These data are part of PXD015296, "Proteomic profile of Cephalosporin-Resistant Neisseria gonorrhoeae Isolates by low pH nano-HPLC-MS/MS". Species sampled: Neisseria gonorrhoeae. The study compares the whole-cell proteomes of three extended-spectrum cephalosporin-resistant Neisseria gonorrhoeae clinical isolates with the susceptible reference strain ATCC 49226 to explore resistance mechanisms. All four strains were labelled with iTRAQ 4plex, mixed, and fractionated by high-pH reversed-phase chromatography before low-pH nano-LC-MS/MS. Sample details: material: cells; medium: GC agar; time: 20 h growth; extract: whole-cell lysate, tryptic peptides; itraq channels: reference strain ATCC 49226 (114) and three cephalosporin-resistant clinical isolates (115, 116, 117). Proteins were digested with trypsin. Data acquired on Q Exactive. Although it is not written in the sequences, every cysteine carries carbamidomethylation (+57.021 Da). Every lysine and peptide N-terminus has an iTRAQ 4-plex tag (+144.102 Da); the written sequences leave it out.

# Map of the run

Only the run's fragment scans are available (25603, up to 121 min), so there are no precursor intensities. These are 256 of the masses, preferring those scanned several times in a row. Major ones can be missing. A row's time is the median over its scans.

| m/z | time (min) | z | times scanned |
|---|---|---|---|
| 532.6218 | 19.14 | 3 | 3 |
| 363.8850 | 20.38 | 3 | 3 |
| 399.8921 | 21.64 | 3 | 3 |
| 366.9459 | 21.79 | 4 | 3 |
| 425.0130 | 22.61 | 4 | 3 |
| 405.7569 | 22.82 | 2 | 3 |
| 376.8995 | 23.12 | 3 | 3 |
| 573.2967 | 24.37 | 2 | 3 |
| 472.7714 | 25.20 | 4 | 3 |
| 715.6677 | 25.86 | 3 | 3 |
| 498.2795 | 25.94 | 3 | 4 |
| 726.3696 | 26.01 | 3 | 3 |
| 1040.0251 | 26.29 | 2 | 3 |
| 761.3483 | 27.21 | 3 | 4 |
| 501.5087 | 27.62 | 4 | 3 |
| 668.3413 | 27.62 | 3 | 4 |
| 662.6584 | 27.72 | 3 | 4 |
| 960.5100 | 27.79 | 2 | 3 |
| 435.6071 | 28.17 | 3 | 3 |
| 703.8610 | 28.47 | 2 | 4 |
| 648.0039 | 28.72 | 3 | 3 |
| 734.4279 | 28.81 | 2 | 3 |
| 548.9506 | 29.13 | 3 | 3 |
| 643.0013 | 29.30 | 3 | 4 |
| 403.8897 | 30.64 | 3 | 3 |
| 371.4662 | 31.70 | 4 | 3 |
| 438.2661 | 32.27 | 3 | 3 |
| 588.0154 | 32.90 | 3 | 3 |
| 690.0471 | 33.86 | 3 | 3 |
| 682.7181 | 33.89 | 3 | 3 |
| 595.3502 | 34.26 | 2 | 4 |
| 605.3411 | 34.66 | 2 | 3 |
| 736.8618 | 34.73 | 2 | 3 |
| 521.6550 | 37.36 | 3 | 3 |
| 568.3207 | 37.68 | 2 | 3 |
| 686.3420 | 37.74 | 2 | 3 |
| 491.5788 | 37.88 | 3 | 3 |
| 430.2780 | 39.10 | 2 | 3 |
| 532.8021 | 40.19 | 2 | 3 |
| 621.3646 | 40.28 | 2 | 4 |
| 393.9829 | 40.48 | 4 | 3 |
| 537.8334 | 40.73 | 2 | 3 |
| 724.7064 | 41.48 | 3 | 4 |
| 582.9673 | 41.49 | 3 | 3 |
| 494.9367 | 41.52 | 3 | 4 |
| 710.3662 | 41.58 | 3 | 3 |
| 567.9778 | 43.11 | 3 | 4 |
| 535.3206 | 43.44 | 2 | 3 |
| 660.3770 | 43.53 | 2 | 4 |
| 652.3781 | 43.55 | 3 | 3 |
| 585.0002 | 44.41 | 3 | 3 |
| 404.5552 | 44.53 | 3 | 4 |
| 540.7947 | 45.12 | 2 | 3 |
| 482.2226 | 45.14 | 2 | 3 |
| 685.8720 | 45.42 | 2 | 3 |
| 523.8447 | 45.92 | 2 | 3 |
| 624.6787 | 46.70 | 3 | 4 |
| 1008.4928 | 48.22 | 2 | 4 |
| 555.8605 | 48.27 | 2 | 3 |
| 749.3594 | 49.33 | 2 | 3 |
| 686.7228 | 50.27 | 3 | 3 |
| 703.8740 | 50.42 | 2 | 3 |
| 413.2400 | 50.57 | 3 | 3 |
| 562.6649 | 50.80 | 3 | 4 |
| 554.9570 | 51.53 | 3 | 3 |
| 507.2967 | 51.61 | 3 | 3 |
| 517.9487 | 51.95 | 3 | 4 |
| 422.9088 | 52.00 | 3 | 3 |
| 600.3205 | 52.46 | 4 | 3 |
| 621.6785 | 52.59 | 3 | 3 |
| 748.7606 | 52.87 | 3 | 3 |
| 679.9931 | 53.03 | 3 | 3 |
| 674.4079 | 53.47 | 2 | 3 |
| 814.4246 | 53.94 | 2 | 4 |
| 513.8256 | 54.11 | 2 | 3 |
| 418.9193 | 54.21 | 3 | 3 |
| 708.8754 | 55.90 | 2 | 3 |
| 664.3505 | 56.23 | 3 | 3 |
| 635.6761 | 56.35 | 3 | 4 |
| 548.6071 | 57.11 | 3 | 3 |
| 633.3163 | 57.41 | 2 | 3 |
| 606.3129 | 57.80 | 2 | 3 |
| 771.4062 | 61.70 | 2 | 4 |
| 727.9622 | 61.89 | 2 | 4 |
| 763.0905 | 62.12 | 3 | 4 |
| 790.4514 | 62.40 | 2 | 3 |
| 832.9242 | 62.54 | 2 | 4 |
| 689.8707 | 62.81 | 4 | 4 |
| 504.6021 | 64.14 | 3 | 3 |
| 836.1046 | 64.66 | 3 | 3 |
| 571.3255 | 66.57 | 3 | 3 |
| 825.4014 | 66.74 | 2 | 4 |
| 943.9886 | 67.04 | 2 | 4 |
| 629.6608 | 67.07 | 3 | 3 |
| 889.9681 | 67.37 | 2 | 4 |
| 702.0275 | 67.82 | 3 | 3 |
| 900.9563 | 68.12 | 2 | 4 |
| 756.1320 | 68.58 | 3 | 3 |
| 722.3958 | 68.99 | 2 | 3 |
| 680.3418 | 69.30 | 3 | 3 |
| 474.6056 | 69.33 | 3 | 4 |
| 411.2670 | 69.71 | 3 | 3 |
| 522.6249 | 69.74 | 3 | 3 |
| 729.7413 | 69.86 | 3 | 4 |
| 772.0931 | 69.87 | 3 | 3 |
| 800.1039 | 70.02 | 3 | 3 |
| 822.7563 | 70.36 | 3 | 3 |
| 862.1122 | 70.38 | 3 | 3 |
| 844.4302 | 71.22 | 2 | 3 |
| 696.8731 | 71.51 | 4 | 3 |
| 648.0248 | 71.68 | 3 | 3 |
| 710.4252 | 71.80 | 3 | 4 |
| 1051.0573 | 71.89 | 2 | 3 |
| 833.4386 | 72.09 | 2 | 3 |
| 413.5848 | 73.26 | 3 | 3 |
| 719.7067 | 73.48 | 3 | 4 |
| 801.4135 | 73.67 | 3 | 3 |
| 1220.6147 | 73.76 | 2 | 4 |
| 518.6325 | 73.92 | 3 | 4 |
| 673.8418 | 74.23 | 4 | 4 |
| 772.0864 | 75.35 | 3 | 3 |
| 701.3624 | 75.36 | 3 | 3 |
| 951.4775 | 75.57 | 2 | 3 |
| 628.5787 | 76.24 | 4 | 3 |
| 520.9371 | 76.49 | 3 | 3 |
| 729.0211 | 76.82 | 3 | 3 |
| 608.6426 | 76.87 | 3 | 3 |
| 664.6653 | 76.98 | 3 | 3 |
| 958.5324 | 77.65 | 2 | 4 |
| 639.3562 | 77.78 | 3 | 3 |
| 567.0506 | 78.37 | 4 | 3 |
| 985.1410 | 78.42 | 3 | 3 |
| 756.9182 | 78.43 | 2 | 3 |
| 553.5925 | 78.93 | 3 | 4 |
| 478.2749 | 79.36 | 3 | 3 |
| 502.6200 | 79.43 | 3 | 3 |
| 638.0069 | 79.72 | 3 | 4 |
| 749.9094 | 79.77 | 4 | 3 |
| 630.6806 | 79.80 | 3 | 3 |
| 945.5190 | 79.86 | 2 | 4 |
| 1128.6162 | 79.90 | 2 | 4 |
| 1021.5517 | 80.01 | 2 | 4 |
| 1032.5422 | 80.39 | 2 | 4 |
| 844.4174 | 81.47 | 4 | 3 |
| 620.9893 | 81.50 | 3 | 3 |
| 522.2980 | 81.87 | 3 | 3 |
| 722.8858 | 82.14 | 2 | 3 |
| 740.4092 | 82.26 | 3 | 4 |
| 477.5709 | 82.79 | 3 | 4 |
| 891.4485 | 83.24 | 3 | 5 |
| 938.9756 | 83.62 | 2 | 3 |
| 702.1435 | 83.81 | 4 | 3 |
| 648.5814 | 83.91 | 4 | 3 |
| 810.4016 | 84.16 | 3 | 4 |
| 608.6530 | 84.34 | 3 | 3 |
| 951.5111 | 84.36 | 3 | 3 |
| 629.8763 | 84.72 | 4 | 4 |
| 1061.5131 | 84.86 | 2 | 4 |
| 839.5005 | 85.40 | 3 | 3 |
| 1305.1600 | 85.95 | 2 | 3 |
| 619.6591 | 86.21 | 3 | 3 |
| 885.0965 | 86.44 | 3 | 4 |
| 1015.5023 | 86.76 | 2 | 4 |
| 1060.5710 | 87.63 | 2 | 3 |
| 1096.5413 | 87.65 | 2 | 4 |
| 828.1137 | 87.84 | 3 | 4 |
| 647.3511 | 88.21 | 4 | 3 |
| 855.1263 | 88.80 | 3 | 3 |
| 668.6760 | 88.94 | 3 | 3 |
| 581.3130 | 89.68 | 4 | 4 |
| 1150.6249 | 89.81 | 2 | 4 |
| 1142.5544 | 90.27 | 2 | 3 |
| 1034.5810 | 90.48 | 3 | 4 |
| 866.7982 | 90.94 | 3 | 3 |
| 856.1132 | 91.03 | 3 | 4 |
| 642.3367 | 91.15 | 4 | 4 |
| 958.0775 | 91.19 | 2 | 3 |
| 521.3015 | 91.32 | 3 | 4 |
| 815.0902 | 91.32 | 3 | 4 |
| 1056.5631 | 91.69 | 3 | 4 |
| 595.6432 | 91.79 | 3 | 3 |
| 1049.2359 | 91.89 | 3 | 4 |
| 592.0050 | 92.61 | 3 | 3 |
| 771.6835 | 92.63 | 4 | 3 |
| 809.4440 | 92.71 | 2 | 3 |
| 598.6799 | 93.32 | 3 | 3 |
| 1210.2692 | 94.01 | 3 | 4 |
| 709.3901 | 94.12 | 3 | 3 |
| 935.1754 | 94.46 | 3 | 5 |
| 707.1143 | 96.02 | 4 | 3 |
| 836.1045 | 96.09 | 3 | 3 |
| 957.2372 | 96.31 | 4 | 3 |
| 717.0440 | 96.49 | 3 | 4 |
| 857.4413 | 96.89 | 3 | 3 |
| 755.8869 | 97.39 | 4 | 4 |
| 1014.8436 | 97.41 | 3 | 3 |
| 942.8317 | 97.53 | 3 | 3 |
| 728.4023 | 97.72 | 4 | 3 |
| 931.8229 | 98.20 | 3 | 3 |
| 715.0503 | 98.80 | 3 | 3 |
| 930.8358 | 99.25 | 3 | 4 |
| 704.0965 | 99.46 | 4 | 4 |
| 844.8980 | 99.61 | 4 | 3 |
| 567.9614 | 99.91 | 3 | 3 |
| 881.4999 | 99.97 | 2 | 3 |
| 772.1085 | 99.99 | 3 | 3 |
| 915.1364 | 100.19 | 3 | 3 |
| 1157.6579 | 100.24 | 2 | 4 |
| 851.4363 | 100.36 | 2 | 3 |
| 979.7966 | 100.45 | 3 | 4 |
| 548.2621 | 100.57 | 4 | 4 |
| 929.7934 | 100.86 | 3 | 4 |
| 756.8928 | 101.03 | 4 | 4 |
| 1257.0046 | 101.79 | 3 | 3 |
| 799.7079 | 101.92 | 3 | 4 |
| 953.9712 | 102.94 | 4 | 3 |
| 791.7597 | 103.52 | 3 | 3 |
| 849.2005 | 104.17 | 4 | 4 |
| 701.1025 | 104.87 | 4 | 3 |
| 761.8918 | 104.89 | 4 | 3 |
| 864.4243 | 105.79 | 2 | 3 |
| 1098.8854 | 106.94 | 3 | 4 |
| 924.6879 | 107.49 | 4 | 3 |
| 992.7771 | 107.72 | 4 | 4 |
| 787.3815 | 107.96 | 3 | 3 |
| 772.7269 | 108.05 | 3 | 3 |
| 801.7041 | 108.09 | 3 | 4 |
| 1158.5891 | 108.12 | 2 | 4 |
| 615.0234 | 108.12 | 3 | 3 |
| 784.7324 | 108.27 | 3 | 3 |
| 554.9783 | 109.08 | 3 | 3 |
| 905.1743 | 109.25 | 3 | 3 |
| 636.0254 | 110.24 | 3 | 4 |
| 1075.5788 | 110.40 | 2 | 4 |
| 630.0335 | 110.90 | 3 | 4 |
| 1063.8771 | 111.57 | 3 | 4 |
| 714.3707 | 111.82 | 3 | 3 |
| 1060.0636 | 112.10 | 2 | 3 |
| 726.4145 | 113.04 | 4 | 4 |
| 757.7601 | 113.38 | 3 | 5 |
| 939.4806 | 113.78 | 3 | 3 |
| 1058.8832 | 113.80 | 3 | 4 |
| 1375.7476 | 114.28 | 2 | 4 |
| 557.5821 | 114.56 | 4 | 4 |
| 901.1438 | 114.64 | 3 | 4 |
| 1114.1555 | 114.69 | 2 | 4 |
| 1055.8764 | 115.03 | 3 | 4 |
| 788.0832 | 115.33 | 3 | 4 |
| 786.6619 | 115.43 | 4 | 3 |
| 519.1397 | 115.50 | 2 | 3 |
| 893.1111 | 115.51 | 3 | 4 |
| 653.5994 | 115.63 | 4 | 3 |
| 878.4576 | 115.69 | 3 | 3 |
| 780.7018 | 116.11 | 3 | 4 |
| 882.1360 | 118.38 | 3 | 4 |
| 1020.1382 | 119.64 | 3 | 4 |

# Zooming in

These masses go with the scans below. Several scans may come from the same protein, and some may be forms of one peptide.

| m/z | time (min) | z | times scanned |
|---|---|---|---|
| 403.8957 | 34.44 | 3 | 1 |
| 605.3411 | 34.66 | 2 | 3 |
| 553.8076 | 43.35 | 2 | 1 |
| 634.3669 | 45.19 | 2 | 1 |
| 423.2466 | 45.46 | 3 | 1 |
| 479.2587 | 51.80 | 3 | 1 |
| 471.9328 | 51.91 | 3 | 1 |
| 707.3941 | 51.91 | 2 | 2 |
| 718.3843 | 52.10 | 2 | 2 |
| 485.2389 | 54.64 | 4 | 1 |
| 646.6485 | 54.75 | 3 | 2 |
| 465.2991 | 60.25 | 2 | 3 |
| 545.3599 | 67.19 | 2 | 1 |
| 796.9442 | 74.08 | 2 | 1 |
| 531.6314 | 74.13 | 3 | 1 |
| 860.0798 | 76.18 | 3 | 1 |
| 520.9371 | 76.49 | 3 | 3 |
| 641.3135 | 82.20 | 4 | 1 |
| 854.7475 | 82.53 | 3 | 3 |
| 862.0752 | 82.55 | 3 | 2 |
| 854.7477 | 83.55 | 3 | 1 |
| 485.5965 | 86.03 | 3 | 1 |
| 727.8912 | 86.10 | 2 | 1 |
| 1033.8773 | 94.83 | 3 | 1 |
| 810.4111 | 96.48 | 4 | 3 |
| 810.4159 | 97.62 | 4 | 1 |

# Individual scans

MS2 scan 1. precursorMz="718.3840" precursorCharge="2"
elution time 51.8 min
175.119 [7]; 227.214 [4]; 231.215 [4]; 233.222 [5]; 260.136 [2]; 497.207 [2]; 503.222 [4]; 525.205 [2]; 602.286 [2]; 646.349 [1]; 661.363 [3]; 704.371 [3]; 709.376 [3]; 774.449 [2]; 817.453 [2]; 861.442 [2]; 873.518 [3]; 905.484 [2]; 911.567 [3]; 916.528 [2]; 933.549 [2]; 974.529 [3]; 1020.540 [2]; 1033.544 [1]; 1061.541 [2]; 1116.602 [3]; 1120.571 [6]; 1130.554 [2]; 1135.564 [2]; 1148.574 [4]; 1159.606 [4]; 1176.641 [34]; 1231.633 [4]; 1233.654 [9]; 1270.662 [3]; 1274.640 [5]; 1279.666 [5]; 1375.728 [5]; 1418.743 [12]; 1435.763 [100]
Possible sequences:
1. DNEVLPVQSIR and a sodium ion in place of a proton (+21.982 Da), position not fixed by the fragments	0.90
Protein: Carboxy-terminal-processing protease (ctpA, A0AAQ1DYJ2)
Assignments:
175.119 y1
911.567 y8
1176.641 y10
260.136 b1
525.205 b3
1061.541 b8
1148.574 b9
1159.606 y10-NH3
1130.554 b9-H2O
497.207 a3
1033.544 a8
1120.571 a9
709.376 parent-H2O²⁺
1435.763 parent

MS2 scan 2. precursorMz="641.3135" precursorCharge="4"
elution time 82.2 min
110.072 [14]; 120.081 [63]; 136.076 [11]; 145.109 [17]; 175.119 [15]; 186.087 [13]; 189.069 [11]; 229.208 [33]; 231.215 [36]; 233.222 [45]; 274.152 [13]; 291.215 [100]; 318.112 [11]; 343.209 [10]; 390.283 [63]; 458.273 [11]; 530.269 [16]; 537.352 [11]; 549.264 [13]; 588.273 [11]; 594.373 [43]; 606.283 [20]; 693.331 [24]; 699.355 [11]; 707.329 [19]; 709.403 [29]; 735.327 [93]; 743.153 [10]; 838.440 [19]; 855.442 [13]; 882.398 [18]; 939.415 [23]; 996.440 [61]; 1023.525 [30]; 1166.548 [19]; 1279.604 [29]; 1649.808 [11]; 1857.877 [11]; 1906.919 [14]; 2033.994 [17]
Possible sequences:
1. ESTSGEFGGLGMEIGQEDGFVK	0.99
Protein: Carboxy-terminal-processing protease (ctpA, A0AAQ1DYJ2)
Assignments:
291.215 y1
390.283 y2
537.352 y3
594.373 y4
709.403 y5
838.440 y6
1023.525 y8
274.152 b1
549.264 b4
606.283 b5
735.327 b6
882.398 b7
939.415 b8
996.440 b9
1166.548 b11
588.273 b5-H2O
707.329 a6
186.087 int GQ
189.069 int GM
318.112 int GME
120.081 Imm-F
145.109 intact tag

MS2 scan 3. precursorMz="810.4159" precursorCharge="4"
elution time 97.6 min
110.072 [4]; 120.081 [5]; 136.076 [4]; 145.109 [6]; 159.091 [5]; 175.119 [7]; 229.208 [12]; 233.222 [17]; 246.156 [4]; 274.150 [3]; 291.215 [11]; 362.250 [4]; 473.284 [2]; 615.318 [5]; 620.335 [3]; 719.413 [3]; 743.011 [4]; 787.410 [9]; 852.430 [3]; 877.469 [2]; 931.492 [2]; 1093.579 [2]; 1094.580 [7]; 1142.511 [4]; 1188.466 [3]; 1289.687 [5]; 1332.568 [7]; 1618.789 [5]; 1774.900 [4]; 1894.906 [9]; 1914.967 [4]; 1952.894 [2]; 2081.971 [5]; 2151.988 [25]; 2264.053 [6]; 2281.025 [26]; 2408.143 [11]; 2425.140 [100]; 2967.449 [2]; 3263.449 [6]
Possible sequences:
1. EAAQAVESDVKDTAASAAESAASAVEEAK	0.90
Protein: Ag473 (ag473, Q56V11)
Assignments:
291.215 y1
362.250 y2
620.335 y4
719.413 y5
877.469 y7
274.150 b1
615.318 b5
852.430 b14²⁺
1774.900 b15
473.284 y3-H2O
931.492 y8-NH3
1914.967 b17-H2O
246.156 a1
145.109 intact tag

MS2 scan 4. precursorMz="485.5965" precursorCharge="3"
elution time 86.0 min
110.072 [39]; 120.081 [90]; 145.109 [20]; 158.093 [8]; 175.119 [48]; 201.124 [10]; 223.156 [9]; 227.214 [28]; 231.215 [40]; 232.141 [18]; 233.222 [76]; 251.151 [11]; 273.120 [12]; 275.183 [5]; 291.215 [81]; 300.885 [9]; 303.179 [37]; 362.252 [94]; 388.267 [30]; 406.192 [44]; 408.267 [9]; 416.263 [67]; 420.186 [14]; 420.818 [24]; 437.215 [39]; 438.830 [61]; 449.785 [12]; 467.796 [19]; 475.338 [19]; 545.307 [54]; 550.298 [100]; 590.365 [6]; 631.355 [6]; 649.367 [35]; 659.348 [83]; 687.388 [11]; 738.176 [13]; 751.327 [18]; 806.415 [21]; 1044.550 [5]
Possible sequences:
1. SALENFVIFDR	0.99
Protein: Type III restriction/modification system enzyme (WHOF_00679C, A0AB74E9R5)
Assignments:
175.119 y1
437.215 y3
550.298 y4
649.367 y5
232.141 b1
303.179 b2
416.263 b3
545.307 b4
659.348 b5
806.415 b6
158.093 y1-NH3
273.120 y2-NH3
420.186 y3-NH3
631.355 y5-H2O
275.183 a2
388.267 a3
120.081 Imm-F
145.109 intact tag

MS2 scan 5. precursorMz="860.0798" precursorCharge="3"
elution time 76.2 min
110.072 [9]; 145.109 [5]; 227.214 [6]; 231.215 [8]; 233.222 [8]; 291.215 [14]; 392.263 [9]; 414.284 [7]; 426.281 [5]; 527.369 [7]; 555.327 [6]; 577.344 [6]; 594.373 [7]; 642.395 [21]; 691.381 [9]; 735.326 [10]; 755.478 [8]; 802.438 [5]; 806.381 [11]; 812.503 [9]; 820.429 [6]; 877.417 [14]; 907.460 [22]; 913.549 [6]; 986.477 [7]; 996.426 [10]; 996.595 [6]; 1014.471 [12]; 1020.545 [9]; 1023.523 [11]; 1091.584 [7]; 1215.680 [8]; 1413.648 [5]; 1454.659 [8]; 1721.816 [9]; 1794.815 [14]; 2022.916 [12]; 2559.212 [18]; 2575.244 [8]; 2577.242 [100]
Relative to scan 2, the neutral mass is about 15.99 Da heavier. Recurring here: scan 2's b6, y1, y4 and y8.
Possible sequences:
1. ESTSGEFGGLGM[+15.9949]EIGQEDGFVK	0.60
Protein: Carboxy-terminal-processing protease (ctpA, A0AAQ1DYJ2), if the peptide is right
Assignments:
291.215 y1
594.373 y4
1023.523 y8
735.326 b6
577.344 y4-NH3
820.429 y6-H2O
145.109 intact tag
Looks chimeric with: VIGIDLGTTNSCLAISENGQTK, 3+, precursor 860.46. Ions: y2 392.263, b3 414.284, b4 527.369, b5 642.395, y5 691.381, b6 755.478, b7 812.503, y7 907.460, b8 913.549, y8 1020.545, y9 1091.584

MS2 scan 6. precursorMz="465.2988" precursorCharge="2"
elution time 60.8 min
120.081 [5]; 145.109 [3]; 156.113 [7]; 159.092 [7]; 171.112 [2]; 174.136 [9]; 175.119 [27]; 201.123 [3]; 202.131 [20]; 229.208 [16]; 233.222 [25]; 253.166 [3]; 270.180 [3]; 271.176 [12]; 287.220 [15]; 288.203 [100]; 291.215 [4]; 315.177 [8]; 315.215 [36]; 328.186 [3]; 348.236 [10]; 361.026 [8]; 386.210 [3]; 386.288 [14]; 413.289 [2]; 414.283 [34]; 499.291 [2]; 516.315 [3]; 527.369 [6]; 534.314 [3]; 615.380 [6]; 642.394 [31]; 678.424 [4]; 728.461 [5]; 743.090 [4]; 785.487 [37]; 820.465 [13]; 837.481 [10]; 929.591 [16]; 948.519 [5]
Possible sequences:
1. GLVLDLR	0.99
Protein: Carboxy-terminal-processing protease (ctpA, A0AAQ1DYJ2)
Assignments:
175.119 y1
288.203 y2
516.315 y4
615.380 y5
728.461 y6
202.131 b1
315.215 b2
414.283 b3
527.369 b4
642.394 b5
271.176 y2-NH3
499.291 y4-NH3
174.136 a1
287.220 a2
386.288 a3
929.591 parent
328.186 int VLD
145.109 intact tag

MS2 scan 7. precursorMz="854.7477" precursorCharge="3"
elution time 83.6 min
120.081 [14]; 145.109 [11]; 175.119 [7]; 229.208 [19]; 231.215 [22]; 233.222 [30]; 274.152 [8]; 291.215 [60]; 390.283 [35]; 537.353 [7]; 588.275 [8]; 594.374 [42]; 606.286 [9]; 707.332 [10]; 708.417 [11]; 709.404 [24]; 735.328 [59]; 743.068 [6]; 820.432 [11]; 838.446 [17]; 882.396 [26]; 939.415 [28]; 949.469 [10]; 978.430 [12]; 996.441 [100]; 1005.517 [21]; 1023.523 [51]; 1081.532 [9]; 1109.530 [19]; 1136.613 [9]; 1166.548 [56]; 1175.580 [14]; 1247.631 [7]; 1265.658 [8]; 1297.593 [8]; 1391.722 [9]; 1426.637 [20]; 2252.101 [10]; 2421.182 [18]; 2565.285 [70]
Same neutral mass as scan 2, at another charge. Shared peaks include that scan's b11, y1, y2, y3, y4, y5, y6 and y8.
Possible sequences:
1. ESTSGEFGGLGMEIGQEDGFVK	0.99
Protein: Carboxy-terminal-processing protease (ctpA, A0AAQ1DYJ2)
Assignments:
291.215 y1
390.283 y2
537.353 y3
594.374 y4
709.404 y5
838.446 y6
1023.523 y8
1136.613 y9
1265.658 y10
274.152 b1
606.286 b5
735.328 b6
882.396 b7
939.415 b8
996.441 b9
1109.530 b10
1166.548 b11
1297.593 b12
1426.637 b13
820.432 y6-H2O
949.469 y7-NH3
1005.517 y8-H2O
1247.631 y10-H2O
588.275 b5-H2O
978.430 b9-H2O
707.332 a6
1081.532 a10
120.081 Imm-F
145.109 intact tag

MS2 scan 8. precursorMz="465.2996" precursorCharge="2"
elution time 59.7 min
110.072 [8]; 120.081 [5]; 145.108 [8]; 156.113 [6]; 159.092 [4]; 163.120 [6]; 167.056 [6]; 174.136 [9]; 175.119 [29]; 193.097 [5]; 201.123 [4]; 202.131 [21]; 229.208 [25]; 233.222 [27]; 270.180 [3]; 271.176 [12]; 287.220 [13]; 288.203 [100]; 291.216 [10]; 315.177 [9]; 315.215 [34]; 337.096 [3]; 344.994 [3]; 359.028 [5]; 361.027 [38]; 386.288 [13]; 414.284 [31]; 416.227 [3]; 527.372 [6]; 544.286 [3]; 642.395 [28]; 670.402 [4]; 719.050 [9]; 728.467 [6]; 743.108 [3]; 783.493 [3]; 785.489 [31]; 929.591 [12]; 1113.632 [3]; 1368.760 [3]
The same precursor as scan 6. Recurring here: scan 6's b1, b2, b3, b4, b5, y1, y2 and y6.
Possible sequences:
1. GLVLDLR	0.99
Protein: Carboxy-terminal-processing protease (ctpA, A0AAQ1DYJ2)
Assignments:
175.119 y1
288.203 y2
728.467 y6
202.131 b1
315.215 b2
414.284 b3
527.372 b4
642.395 b5
271.176 y2-NH3
174.136 a1
287.220 a2
386.288 a3
929.591 parent
145.108 intact tag

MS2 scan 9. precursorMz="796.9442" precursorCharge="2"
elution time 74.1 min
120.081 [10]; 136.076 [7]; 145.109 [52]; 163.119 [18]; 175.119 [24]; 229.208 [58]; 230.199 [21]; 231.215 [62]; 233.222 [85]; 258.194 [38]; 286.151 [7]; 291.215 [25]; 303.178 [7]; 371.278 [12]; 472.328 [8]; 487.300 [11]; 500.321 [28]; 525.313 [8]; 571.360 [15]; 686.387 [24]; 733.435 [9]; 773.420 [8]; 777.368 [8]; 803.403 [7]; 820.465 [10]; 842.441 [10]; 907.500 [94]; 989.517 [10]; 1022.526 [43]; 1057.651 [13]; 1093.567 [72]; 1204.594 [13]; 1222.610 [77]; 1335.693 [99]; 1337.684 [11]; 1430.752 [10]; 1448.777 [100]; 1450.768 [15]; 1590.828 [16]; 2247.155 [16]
Possible sequences:
1. LLEADSSFVALQR	0.99
Protein: Site-specific recombinase (NCTC11421_01859, A0A378VXK5)
Assignments:
175.119 y1
303.178 y2
487.300 y4
733.435 y6
820.465 y7
907.500 y8
1022.526 y9
1093.567 y10
1222.610 y11
1335.693 y12
258.194 b1
371.278 b2
500.321 b3
571.360 b4
686.387 b5
773.420 b6
286.151 y2-NH3
1204.594 y11-H2O
842.441 b7-H2O
989.517 b8-H2O
230.199 a1
472.328 a3
120.081 Imm-F
145.109 intact tag

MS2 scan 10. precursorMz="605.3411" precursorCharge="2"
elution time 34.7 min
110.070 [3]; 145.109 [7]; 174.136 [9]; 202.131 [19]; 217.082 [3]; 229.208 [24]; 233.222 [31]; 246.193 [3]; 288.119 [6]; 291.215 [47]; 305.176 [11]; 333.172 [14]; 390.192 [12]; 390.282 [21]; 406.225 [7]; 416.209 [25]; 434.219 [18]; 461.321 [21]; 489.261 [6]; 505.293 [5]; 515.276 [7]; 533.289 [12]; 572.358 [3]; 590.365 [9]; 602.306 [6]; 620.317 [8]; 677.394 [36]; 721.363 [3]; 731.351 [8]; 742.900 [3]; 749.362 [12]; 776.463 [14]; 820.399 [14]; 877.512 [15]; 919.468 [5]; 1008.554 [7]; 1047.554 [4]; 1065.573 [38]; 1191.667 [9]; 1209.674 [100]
Possible sequences:
1. GMTVSEAVK	0.99
Protein: Carboxy-terminal-processing protease (ctpA, A0AAQ1DYJ2)
Assignments:
291.215 y1
390.282 y2
461.321 y3
590.365 y4
677.394 y5
776.463 y6
877.512 y7
1008.554 y8
202.131 b1
333.172 b2
434.219 b3
533.289 b4
620.317 b5
749.362 b6
820.399 b7
919.468 b8
572.358 y4-H2O
416.209 b3-H2O
515.276 b4-H2O
602.306 b5-H2O
731.351 b6-H2O
174.136 a1
305.176 a2
406.225 a3
505.293 a4
721.363 a6
1209.674 parent
217.082 int SE
288.119 int SEA
145.109 intact tag

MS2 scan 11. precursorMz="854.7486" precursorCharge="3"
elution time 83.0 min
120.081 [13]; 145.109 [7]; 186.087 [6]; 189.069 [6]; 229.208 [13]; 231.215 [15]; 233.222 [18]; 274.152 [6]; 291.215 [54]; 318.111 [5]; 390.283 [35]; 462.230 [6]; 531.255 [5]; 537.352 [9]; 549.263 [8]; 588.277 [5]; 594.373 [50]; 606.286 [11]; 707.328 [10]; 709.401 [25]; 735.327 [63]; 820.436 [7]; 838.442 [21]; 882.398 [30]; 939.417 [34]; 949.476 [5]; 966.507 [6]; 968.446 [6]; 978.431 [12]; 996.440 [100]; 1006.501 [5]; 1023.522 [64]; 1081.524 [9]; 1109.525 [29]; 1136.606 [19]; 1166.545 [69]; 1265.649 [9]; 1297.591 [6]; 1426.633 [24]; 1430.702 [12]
Same neutral mass as scan 2, in a different charge state. Shared peaks include that scan's b11, y1, y2, y3, y4, y5, y6 and y8.
Possible sequences:
1. ESTSGEFGGLGMEIGQEDGFVK	0.99
Protein: Carboxy-terminal-processing protease (ctpA, A0AAQ1DYJ2)
Assignments:
291.215 y1
390.283 y2
537.352 y3
594.373 y4
709.401 y5
838.442 y6
966.507 y7
1023.522 y8
1136.606 y9
1265.649 y10
274.152 b1
462.230 b3
549.263 b4
606.286 b5
735.327 b6
882.398 b7
939.417 b8
996.440 b9
1109.525 b10
1166.545 b11
1297.591 b12
1426.633 b13
820.436 y6-H2O
949.476 y7-NH3
1006.501 y8-NH3
531.255 b4-H2O
588.277 b5-H2O
978.431 b9-H2O
707.328 a6
968.446 a9
1081.524 a10
186.087 int GQ
189.069 int GM
318.111 int GME
120.081 Imm-F
145.109 intact tag

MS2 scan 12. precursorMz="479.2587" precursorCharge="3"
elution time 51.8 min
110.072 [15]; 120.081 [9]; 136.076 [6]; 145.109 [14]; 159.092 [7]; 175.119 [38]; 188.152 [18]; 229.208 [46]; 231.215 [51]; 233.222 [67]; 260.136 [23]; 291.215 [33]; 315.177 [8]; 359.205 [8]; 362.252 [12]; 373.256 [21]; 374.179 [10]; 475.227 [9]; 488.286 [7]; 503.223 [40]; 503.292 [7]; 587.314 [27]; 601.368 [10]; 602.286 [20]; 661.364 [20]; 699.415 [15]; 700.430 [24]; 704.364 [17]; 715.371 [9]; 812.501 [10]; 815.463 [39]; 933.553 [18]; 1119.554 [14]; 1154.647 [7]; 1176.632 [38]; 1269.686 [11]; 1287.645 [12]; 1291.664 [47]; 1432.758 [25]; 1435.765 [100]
Possible sequences: unknown

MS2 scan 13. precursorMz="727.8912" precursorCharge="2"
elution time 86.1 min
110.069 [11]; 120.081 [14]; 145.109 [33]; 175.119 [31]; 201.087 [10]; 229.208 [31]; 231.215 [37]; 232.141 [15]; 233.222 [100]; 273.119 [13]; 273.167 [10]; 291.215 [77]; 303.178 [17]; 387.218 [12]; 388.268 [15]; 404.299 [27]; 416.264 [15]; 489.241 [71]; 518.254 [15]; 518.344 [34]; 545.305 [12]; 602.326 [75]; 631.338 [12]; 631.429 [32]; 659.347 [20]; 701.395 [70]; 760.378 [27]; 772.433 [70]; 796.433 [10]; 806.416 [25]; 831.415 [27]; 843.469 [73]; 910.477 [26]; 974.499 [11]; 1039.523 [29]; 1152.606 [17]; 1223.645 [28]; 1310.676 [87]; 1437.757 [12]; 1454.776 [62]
The same neutral mass as scan 4, in a different charge state and at about the same time. Recurring here: that scan's b1, b2, b3, b4, b5, b6 and y1.
Possible sequences:
1. SALENFVIFDR	0.99
Protein: Type III restriction/modification system enzyme (WHOF_00679C, A0AB74E9R5)
Assignments:
175.119 y1
796.433 y6
910.477 y7
1039.523 y8
1152.606 y9
1223.645 y10
232.141 b1
303.178 b2
416.264 b3
545.305 b4
659.347 b5
806.416 b6
273.119 y2-NH3
388.268 a3
1454.776 parent
120.081 Imm-F
145.109 intact tag
Looks chimeric with: QNMIEAAAEASEELM[+15.9949]DK, 3+, precursor 728.68. Ions: y1 291.215, b3 518.254, b4 631.338, b5 760.378, b6 831.415

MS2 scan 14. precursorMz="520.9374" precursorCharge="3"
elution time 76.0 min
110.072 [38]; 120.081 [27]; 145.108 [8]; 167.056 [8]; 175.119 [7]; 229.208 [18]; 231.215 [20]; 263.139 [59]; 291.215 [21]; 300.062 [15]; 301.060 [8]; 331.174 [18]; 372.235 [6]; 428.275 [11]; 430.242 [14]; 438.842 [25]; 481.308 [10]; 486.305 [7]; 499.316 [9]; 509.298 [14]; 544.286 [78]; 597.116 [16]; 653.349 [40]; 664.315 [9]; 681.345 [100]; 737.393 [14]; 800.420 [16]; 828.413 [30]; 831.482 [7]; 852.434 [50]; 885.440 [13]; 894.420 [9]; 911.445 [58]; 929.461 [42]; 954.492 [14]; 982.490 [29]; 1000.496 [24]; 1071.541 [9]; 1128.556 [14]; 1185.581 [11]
Possible sequences: none found

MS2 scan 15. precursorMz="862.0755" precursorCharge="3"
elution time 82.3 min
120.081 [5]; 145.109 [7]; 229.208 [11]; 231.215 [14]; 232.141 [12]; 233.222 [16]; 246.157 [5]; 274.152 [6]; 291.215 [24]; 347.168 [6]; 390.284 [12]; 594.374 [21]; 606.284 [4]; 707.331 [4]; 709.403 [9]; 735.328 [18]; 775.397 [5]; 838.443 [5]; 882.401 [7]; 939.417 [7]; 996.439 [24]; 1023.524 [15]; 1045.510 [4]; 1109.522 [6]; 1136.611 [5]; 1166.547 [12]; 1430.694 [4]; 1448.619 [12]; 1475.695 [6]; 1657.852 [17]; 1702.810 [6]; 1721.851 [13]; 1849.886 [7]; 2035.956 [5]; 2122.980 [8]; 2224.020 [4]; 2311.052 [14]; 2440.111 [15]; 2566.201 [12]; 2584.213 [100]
Against scan 2, this peptide measures about 21.98 Da heavier. Shared peaks include that scan's b9, b11, y1, y2, y4, y5, y6 and y8.
Possible sequences:
1. ESTSGEFGGLGMEIGQEDGFVK with a sodium ion in place of a proton (+21.982 Da) (unlocalised)	0.90
Protein: Carboxy-terminal-processing protease (ctpA, A0AAQ1DYJ2)
Assignments:
291.215 y1
390.284 y2
594.374 y4
709.403 y5
838.443 y6
1023.524 y8
1136.611 y9
1475.695 y12
1702.810 y15
1849.886 y16
2035.956 y18
2122.980 y19
2224.020 y20
2311.052 y21
274.152 b1
606.284 b5
735.328 b6
882.401 b7
939.417 b8
996.439 b9
1109.522 b10
1166.547 b11
1448.619 b13
246.157 a1
707.331 a6
2584.213 parent
120.081 Imm-F
145.109 intact tag

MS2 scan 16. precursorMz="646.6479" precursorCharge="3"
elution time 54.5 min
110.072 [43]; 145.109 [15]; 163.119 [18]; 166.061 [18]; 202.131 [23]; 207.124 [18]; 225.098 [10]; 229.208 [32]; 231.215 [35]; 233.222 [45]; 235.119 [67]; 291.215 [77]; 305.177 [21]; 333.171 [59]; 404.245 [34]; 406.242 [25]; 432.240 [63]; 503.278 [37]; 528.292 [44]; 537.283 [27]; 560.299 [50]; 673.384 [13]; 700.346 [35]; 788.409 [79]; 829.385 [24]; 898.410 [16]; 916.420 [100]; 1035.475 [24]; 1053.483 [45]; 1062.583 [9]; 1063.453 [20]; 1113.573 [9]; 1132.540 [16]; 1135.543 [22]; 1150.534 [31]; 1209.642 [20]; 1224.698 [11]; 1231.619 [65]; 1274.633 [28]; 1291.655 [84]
Possible sequences:
1. GMVAGLDPHSEYMDK	0.99
Protein: Carboxy-terminal-processing protease (ctpA, A0AAQ1DYJ2)
Assignments:
291.215 y1
406.242 y2
537.283 y3
700.346 y4
829.385 y5
916.420 y6
1053.483 y7
1150.534 y8
202.131 b1
333.171 b2
432.240 b3
503.278 b4
560.299 b5
673.384 b6
788.409 b7
898.410 y6-H2O
1035.475 y7-H2O
305.177 a2
404.245 a3
207.124 int PH-CO
225.098 int HS
235.119 int PH
110.072 Imm-H
145.109 intact tag

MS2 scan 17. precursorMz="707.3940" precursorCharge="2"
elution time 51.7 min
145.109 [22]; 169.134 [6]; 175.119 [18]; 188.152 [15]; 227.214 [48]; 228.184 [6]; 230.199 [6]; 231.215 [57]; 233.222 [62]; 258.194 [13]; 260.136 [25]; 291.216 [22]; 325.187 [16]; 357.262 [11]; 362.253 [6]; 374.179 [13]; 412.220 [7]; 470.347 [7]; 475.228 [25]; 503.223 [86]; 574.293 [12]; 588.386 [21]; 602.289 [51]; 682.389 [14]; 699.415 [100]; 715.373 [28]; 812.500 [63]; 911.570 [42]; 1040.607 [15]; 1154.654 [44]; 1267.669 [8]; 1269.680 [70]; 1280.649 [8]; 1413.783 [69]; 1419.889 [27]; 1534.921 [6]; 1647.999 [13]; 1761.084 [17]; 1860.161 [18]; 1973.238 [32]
Against scan 1, the neutral mass is about 21.98 Da lighter. Recurring here: scan 1's b1, y1 and y8. Shifted by that mass: that scan's b3 to 503.223, y10 to 1154.654.
Possible sequences:
1. DNEVLPVQSIR	0.99
Protein: Carboxy-terminal-processing protease (ctpA, A0AAQ1DYJ2)
Assignments:
175.119 y1
699.415 y6
812.500 y7
911.570 y8
1040.607 y9
1154.654 y10
260.136 b1
374.179 b2
503.223 b3
602.289 b4
715.373 b5
682.389 y6-NH3
475.228 a3
574.293 a4
1413.783 parent
325.187 int PVQ
412.220 int PVQS
145.109 intact tag

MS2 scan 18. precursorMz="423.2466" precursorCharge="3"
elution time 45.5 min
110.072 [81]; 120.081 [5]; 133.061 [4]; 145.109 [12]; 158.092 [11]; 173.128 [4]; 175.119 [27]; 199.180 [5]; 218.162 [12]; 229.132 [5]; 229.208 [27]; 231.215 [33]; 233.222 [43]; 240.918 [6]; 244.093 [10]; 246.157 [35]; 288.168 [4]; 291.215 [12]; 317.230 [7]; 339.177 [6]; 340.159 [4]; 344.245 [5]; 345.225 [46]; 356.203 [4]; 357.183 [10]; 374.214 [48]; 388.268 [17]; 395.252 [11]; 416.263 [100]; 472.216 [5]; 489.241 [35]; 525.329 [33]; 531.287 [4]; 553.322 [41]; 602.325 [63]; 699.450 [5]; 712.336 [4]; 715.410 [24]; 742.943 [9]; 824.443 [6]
Possible sequences:
1. TVAHLLDQAR	0.99
Protein: P-type Cu(2+) transporter (E8M63_01945, A0AAQ1DXE4)
Assignments:
175.119 y1
374.214 y3
489.241 y4
602.325 y5
715.410 y6
246.157 b1
345.225 b2
416.263 b3
553.322 b4
158.092 y1-NH3
229.132 y2-NH3
356.203 y3-H2O
472.216 y4-NH3
218.162 a1
317.230 a2
388.268 a3
525.329 a4
244.093 int DQ
110.072 Imm-H
145.109 intact tag

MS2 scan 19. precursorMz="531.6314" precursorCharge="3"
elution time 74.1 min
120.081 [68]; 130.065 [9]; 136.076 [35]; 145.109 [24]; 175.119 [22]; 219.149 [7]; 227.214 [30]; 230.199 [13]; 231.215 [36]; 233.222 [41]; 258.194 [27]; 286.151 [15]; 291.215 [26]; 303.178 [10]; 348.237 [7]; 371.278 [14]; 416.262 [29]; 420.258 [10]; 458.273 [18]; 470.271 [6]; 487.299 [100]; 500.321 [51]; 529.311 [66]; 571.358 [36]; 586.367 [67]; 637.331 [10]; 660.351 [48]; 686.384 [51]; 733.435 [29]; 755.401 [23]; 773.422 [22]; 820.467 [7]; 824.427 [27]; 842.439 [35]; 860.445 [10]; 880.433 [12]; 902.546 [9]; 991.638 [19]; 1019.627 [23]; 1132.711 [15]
Same neutral mass as scan 9, in a different charge state and at about the same time. Shared peaks include scan 9's b4, b5, b6, y1, y2, y4, y6 and y7.
Possible sequences:
1. LLEADSSFVALQR	0.99
Protein: Site-specific recombinase (NCTC11421_01859, A0A378VXK5)
Assignments:
175.119 y1
303.178 y2
416.262 y3
487.299 y4
586.367 y5
733.435 y6
820.467 y7
258.194 b1
371.278 b2
500.321 b3
571.358 b4
686.384 b5
773.422 b6
860.445 b7
286.151 y2-NH3
470.271 y4-NH3
755.401 b6-H2O
842.439 b7-H2O
230.199 a1
120.081 Imm-F
145.109 intact tag

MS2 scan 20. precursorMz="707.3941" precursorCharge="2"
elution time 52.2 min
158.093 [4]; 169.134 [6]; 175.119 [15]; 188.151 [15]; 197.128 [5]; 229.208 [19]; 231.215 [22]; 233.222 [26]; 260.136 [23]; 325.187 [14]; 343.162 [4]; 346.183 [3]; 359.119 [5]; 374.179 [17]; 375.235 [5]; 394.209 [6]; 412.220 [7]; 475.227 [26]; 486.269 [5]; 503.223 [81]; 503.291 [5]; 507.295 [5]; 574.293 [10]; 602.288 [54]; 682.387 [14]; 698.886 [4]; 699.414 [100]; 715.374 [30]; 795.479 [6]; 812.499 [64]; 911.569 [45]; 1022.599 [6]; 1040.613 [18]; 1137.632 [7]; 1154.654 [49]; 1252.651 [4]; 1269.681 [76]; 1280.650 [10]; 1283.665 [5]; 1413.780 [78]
Same precursor as scan 17. The peaks in common include that scan's b4, b5, y1, y6, y7, y8, y9 and y10.
Possible sequences:
1. DNEVLPVQSIR	0.99
Protein: Carboxy-terminal-processing protease (ctpA, A0AAQ1DYJ2)
Assignments:
175.119 y1
375.235 y3
503.291 y4
699.414 y6
812.499 y7
911.569 y8
1040.613 y9
1154.654 y10
260.136 b1
374.179 b2
503.223 b3
602.288 b4
715.374 b5
158.093 y1-NH3
486.269 y4-NH3
682.387 y6-NH3
795.479 y7-NH3
1022.599 y9-H2O
1137.632 y10-NH3
346.183 a2
475.227 a3
574.293 a4
698.886 parent-NH3²⁺
1413.780 parent
169.134 int PV-CO
197.128 int PV
325.187 int PVQ
343.162 int NEV
412.220 int PVQS

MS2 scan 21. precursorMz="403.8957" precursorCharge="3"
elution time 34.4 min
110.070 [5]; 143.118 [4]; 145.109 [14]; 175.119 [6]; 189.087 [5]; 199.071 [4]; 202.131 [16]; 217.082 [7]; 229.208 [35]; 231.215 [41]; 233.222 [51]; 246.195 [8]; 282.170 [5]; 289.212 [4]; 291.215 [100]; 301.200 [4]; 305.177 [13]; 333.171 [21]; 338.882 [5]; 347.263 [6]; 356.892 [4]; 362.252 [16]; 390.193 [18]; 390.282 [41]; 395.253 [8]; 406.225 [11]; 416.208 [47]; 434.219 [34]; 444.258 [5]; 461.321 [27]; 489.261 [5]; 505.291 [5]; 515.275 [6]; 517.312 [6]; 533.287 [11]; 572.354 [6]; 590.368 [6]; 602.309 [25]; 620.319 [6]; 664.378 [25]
Same neutral mass as scan 10, at another charge and at about the same time. Shared peaks include that scan's b2, b3, b4, b5, y1, y2, y3 and y4.
Possible sequences:
1. GMTVSEAVK	0.99
Protein: Carboxy-terminal-processing protease (ctpA, A0AAQ1DYJ2)
Assignments:
291.215 y1
390.282 y2
461.321 y3
590.368 y4
202.131 b1
333.171 b2
434.219 b3
533.287 b4
620.319 b5
572.354 y4-H2O
416.208 b3-H2O
515.275 b4-H2O
602.309 b5-H2O
305.177 a2
406.225 a3
505.291 a4
189.087 int SE-CO
199.071 int SE-H2O
217.082 int SE
145.109 intact tag

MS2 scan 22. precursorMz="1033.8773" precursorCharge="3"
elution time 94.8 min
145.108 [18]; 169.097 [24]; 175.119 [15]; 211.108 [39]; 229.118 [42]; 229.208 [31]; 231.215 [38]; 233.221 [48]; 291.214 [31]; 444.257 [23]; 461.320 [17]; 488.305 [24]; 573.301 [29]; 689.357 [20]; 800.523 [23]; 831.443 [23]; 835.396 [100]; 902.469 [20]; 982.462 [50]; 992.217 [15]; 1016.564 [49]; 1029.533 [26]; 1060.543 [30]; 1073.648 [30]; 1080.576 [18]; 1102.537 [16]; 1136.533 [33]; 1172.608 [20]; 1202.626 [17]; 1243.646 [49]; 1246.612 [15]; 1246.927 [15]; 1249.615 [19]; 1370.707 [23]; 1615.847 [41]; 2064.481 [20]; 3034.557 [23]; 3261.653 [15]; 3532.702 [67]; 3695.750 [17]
Possible sequences:
1. VLMIGDGINDAPVLAQADVSAAAAGGTDIAR as its M+3 isotope	0.90
Protein: P-type Cu(2+) transporter (E8M63_01945, A0AAQ1DXE4)
Assignments:
175.119 y1
689.357 y7
831.443 y9
902.469 y10
1060.543 y12
1370.707 y29²⁺
488.305 b3
1172.608 b10
1243.646 b11
145.108 intact tag

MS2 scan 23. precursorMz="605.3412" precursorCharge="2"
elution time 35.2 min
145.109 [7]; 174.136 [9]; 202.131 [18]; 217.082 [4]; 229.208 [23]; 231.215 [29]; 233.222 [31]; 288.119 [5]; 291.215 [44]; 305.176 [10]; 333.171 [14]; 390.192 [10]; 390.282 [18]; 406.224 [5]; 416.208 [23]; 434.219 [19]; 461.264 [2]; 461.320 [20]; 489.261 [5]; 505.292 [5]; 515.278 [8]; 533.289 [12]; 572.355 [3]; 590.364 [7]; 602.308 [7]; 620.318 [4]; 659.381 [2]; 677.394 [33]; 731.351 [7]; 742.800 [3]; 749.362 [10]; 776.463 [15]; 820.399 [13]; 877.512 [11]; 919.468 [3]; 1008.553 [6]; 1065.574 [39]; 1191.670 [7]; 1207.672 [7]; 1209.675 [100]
The same precursor as scan 10. Shared peaks include that scan's y1, y2, y3, y4, y5, y6, y7 and y8.
Possible sequences:
1. GMTVSEAVK	0.99
Protein: Carboxy-terminal-processing protease (ctpA, A0AAQ1DYJ2)
Assignments:
291.215 y1
390.282 y2
461.320 y3
590.364 y4
677.394 y5
776.463 y6
877.512 y7
1008.553 y8
202.131 b1
333.171 b2
434.219 b3
533.289 b4
620.318 b5
749.362 b6
820.399 b7
919.468 b8
572.355 y4-H2O
659.381 y5-H2O
416.208 b3-H2O
515.278 b4-H2O
602.308 b5-H2O
731.351 b6-H2O
174.136 a1
305.176 a2
406.224 a3
505.292 a4
1209.675 parent
217.082 int SE
288.119 int SEA
145.109 intact tag

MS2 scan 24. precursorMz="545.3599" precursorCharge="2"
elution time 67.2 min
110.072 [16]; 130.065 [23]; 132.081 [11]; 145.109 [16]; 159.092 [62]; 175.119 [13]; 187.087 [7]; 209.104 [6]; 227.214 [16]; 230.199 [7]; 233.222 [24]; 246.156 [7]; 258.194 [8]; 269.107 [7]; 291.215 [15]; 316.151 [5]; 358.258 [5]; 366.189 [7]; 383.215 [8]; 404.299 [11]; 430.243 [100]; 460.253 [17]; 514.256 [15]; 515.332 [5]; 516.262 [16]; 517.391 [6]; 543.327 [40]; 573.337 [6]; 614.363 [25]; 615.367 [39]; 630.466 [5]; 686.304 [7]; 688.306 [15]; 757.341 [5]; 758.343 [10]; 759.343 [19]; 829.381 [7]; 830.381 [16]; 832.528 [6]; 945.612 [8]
Possible sequences:
1. LSDILLK	0.90
Protein: P-type Cu(2+) transporter (E8M63_01945, A0AAQ1DXE4)
Assignments:
291.215 y1
404.299 y2
630.466 y4
832.528 y6
258.194 b1
460.253 b3
573.337 b4
230.199 a1
145.109 intact tag

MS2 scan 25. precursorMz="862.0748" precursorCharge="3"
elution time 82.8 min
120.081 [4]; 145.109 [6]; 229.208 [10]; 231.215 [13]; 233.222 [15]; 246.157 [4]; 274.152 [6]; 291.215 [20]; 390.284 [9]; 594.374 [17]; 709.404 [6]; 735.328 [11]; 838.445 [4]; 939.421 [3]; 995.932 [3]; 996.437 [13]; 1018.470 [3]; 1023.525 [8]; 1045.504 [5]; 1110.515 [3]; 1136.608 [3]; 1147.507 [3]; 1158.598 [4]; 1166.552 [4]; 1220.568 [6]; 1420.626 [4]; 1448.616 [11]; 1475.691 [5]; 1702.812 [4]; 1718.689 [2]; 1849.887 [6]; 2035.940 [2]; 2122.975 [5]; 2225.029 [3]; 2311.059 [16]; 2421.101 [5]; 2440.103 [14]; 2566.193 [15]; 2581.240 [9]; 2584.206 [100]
Same precursor as scan 15. Recurring here: that scan's y8, y9, y12, y15, y16, y18, y19 and y21.
Possible sequences:
1. ESTSGEFGGLGMEIGQEDGFVK and a sodium ion in place of a proton (+21.982 Da), position not fixed by the fragments	0.90
Protein: Carboxy-terminal-processing protease (ctpA, A0AAQ1DYJ2)
Assignments:
291.215 y1
390.284 y2
594.374 y4
709.404 y5
838.445 y6
1023.525 y8
1136.608 y9
1475.691 y12
1702.812 y15
1849.887 y16
2035.940 y18
1018.470 y18²⁺
2122.975 y19
2311.059 y21
274.152 b1
735.328 b6
939.421 b8
996.437 b9
1166.552 b11
1448.616 b13
1147.507 y21-NH3²⁺
246.157 a1
2584.206 parent
120.081 Imm-F
145.109 intact tag

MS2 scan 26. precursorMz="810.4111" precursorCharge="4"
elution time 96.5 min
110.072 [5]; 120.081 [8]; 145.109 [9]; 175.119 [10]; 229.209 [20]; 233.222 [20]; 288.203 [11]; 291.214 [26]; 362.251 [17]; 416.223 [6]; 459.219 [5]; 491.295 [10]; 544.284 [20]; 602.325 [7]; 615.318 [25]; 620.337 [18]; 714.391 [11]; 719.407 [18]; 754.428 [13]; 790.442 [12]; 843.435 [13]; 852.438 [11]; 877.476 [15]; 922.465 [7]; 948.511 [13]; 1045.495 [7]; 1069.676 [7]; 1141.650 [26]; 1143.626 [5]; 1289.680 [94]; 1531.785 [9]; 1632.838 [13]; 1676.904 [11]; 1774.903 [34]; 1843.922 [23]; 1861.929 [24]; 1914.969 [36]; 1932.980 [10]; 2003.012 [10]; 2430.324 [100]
The same precursor as scan 3. Shared peaks include that scan's b5, b14²⁺, b15, y1, y2, y4, y5 and y7.
Possible sequences:
1. EAAQAVESDVKDTAASAAESAASAVEEAK	0.99
Protein: Ag473 (ag473, Q56V11)
Assignments:
291.214 y1
362.251 y2
491.295 y3
620.337 y4
719.407 y5
790.442 y6
877.476 y7
948.511 y8
416.223 b3
544.284 b4
615.318 b5
714.391 b6
843.435 b7
1045.495 b9
1531.785 b12
1632.838 b13
852.438 b14²⁺
1774.903 b15
1861.929 b16
1932.980 b17
602.325 y4-H2O
1843.922 b16-H2O
922.465 b16-H2O²⁺
1914.969 b17-H2O
145.109 intact tag

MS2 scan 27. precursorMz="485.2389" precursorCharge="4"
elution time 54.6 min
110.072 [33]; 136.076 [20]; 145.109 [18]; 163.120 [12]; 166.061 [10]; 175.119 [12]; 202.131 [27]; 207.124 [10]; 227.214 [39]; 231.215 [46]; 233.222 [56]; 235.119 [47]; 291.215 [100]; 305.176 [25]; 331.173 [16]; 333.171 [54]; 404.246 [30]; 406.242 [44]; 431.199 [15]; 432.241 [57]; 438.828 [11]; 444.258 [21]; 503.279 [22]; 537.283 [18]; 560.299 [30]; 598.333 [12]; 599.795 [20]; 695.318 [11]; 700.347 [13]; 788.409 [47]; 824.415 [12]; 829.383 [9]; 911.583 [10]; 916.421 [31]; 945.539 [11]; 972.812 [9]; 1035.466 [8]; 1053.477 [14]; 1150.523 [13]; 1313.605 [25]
The same neutral mass as scan 16, in a different charge state and at about the same time. Recurring here: that scan's y1, y2, y3, y4, y5, y6, y7 and y8.
Possible sequences:
1. GMVAGLDPHSEYMDK	0.99
Protein: Carboxy-terminal-processing protease (ctpA, A0AAQ1DYJ2)
Assignments:
291.215 y1
406.242 y2
537.283 y3
700.347 y4
829.383 y5
916.421 y6
1053.477 y7
1150.523 y8
202.131 b1
333.171 b2
432.241 b3
503.279 b4
560.299 b5
788.409 b7
1035.466 y7-H2O
305.176 a2
404.246 a3
207.124 int PH-CO
235.119 int PH
110.072 Imm-H
136.076 Imm-Y
145.109 intact tag

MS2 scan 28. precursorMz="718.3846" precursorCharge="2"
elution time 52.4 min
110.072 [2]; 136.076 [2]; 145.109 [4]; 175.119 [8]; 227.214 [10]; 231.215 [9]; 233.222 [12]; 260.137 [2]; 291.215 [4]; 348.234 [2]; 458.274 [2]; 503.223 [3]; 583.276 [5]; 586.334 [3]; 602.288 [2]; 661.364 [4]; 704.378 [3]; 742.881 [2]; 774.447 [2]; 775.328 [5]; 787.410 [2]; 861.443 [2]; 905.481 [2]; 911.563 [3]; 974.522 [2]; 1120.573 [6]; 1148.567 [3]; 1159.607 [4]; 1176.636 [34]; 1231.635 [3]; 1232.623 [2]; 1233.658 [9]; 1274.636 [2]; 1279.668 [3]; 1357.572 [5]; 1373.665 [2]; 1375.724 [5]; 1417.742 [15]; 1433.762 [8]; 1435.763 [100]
Possible sequences:
1. DNEVLPVQSIR and a sodium ion in place of a proton (+21.982 Da), position not fixed by the fragments	0.40
Protein: Carboxy-terminal-processing protease (ctpA, A0AAQ1DYJ2), if the peptide is right
Assignments:
175.119 y1
911.563 y8
1176.636 y10
260.137 b1
1148.567 b9
1159.607 y10-NH3
1120.573 a9
1435.763 parent
145.109 intact tag

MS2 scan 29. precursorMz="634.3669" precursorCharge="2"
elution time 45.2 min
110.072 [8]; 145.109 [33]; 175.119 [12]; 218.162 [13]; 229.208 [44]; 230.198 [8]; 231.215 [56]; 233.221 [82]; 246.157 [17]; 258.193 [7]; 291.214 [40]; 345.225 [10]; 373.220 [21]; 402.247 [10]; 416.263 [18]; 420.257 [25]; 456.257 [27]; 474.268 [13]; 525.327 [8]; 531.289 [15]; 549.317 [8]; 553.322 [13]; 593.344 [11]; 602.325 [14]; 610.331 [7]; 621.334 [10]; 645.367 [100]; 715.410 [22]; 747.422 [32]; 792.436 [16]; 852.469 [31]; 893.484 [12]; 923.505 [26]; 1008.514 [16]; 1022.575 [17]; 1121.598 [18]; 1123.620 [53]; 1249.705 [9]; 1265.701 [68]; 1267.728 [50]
Same neutral mass as scan 18, in a different charge state and at about the same time. The peaks in common include scan 18's b1, b2, b3, b4, y1, y5 and y6.
Possible sequences:
1. TVAHLLDQAR	0.99
Protein: P-type Cu(2+) transporter (E8M63_01945, A0AAQ1DXE4)
Assignments:
175.119 y1
602.325 y5
715.410 y6
852.469 y7
923.505 y8
246.157 b1
345.225 b2
416.263 b3
553.322 b4
1022.575 b8
218.162 a1
525.327 a4
1267.728 parent
110.072 Imm-H
145.109 intact tag
Looks chimeric with: LDTFPQEK, 2+, precursor 633.35. Ions: y1 291.214, b2 373.220, y2 420.257, b3 474.268, b4 621.334, y4 645.367, y5 792.436, y6 893.484, y7 1008.514

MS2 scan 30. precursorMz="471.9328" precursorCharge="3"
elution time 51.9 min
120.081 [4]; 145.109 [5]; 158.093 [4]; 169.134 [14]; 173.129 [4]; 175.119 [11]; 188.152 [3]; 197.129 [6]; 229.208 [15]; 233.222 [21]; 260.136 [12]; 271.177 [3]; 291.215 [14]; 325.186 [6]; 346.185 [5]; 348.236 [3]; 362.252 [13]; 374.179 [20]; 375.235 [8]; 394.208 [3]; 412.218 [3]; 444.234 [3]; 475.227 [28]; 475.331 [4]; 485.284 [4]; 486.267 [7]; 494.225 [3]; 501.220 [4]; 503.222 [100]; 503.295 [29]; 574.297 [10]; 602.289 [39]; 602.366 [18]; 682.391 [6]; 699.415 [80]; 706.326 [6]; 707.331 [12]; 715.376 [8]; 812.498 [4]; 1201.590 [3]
The same neutral mass as scan 20, in a different charge state and at about the same time. The peaks in common include scan 20's b3, b4, b5, y1, y3, y4, y6 and y7.
Possible sequences:
1. DNEVLPVQSIR	0.99
Protein: Carboxy-terminal-processing protease (ctpA, A0AAQ1DYJ2)
Assignments:
175.119 y1
375.235 y3
503.295 y4
602.366 y5
699.415 y6
812.498 y7
260.136 b1
374.179 b2
503.222 b3
602.289 b4
715.376 b5
158.093 y1-NH3
271.177 y2-NH3
485.284 y4-H2O
486.267 y4-NH3
682.391 y6-NH3
346.185 a2
475.227 a3
574.297 a4
169.134 int PV-CO
197.129 int PV
325.186 int PVQ
412.218 int PVQS
145.109 intact tag

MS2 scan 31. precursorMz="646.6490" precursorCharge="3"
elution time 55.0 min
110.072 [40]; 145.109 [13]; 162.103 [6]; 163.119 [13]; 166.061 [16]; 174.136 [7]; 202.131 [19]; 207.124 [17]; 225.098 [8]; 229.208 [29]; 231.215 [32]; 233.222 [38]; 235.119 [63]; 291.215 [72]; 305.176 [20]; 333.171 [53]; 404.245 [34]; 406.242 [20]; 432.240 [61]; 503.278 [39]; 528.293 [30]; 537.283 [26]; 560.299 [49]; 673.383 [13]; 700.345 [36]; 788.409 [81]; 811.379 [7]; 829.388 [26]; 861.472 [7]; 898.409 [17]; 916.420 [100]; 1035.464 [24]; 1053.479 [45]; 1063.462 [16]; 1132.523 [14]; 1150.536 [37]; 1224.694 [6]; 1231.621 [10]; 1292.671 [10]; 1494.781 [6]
The same neutral mass as scan 27, at another charge and at about the same time. Shared peaks include scan 27's y1, y2, y3, y4, y5, y6, y7 and y8.
Possible sequences:
1. GMVAGLDPHSEYMDK	0.99
Protein: Carboxy-terminal-processing protease (ctpA, A0AAQ1DYJ2)
Assignments:
291.215 y1
406.242 y2
537.283 y3
700.345 y4
829.388 y5
916.420 y6
1053.479 y7
1150.536 y8
202.131 b1
333.171 b2
432.240 b3
503.278 b4
560.299 b5
673.383 b6
788.409 b7
811.379 y5-H2O
898.409 y6-H2O
1035.464 y7-H2O
1132.523 y8-H2O
174.136 a1
305.176 a2
404.245 a3
207.124 int PH-CO
225.098 int HS
235.119 int PH
110.072 Imm-H
145.109 intact tag

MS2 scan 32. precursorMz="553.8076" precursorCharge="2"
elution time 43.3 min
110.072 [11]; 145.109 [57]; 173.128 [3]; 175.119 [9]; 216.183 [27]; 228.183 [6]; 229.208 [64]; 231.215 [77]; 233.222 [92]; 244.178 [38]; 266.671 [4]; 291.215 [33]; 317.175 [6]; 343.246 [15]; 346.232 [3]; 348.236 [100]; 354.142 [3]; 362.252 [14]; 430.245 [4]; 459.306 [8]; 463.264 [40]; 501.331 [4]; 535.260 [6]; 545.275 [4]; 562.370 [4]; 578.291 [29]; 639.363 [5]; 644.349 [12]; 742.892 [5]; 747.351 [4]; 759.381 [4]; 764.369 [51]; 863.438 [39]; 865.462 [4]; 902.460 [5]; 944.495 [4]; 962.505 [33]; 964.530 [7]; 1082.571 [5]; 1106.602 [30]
Possible sequences:
1. VVWDDGK	0.99
Protein: P-type Cu(2+) transporter (E8M63_01945, A0AAQ1DXE4)
Assignments:
291.215 y1
348.236 y2
463.264 y3
578.291 y4
764.369 y5
863.438 y6
244.178 b1
343.246 b2
644.349 b4
759.381 b5
216.183 a1
501.331 a3
1106.602 parent
145.109 intact tag

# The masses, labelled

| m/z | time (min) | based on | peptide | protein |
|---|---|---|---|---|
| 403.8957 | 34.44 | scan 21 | GMTVSEAVK | ctpA |
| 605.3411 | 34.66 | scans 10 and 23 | GMTVSEAVK | ctpA |
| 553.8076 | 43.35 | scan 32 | VVWDDGK | P-type Cu(2+) transporter (A0AAQ1DXE4) |
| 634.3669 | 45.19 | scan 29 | TVAHLLDQAR | P-type Cu(2+) transporter (A0AAQ1DXE4) |
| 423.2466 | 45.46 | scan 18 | TVAHLLDQAR | P-type Cu(2+) transporter (A0AAQ1DXE4) |
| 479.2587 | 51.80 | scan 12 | unlabelled | - |
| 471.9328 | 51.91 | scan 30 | DNEVLPVQSIR | ctpA |
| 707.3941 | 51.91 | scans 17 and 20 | DNEVLPVQSIR | ctpA |
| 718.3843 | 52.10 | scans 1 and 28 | DNEVLPVQSIR, carrying a sodium ion in place of a proton (+21.982 Da) at an undetermined site | ctpA |
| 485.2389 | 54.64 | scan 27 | GMVAGLDPHSEYMDK | ctpA |
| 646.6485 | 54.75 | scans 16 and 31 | GMVAGLDPHSEYMDK | ctpA |
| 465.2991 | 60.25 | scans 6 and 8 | GLVLDLR | ctpA |
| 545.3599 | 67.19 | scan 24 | LSDILLK | P-type Cu(2+) transporter (A0AAQ1DXE4) |
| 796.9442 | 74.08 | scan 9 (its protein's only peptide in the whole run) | LLEADSSFVALQR | Site-specific recombinase (A0A378VXK5) (rests on one peptide) |
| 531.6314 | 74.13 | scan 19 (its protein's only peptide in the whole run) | LLEADSSFVALQR | Site-specific recombinase (A0A378VXK5) (rests on one peptide) |
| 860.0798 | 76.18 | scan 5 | ESTSGEFGGLGM[+15.9949]EIGQEDGFVK (uncertain) | ctpA, if the peptide is right |
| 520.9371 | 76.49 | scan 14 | unlabelled | - |
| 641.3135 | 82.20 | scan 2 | ESTSGEFGGLGMEIGQEDGFVK | ctpA |
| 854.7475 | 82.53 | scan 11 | ESTSGEFGGLGMEIGQEDGFVK | ctpA |
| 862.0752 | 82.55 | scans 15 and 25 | ESTSGEFGGLGMEIGQEDGFVK + a sodium ion in place of a proton (+21.982 Da) (site open) | ctpA |
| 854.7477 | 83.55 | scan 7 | ESTSGEFGGLGMEIGQEDGFVK | ctpA |
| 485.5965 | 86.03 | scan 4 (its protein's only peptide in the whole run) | SALENFVIFDR | Type III restriction/modification system enzyme (A0AB74E9R5) (rests on one peptide) |
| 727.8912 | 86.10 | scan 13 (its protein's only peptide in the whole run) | SALENFVIFDR | Type III restriction/modification system enzyme (A0AB74E9R5) (rests on one peptide) |
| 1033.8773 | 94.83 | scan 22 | VLMIGDGINDAPVLAQADVSAAAAGGTDIAR as its M+3 isotope | P-type Cu(2+) transporter (A0AAQ1DXE4) |
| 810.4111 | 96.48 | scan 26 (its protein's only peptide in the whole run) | EAAQAVESDVKDTAASAAESAASAVEEAK | ag473 (rests on one peptide) |
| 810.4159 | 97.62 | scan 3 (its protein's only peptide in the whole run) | EAAQAVESDVKDTAASAAESAASAVEEAK | ag473 (rests on one peptide) |

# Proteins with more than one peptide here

- Scans 1, 2, 6, 7, 8, 10, 11, 15, 16, 17, 20, 21, 23, 25, 27, 30 and 31: 5 peptides of Carboxy-terminal-processing protease (ctpA, A0AAQ1DYJ2). These scans cover residues 37-47, 76-90, 98-119, 150-158 and 238-244 of its 491 residues. Scans 5 and 28 may belong here too.
- Scans 18, 22, 24, 29 and 32: 4 peptides of P-type Cu(2+) transporter (E8M63_01945, A0AAQ1DXE4). These scans cover residues 133-139, 142-148, 703-733 and 747-756 of its 823 residues.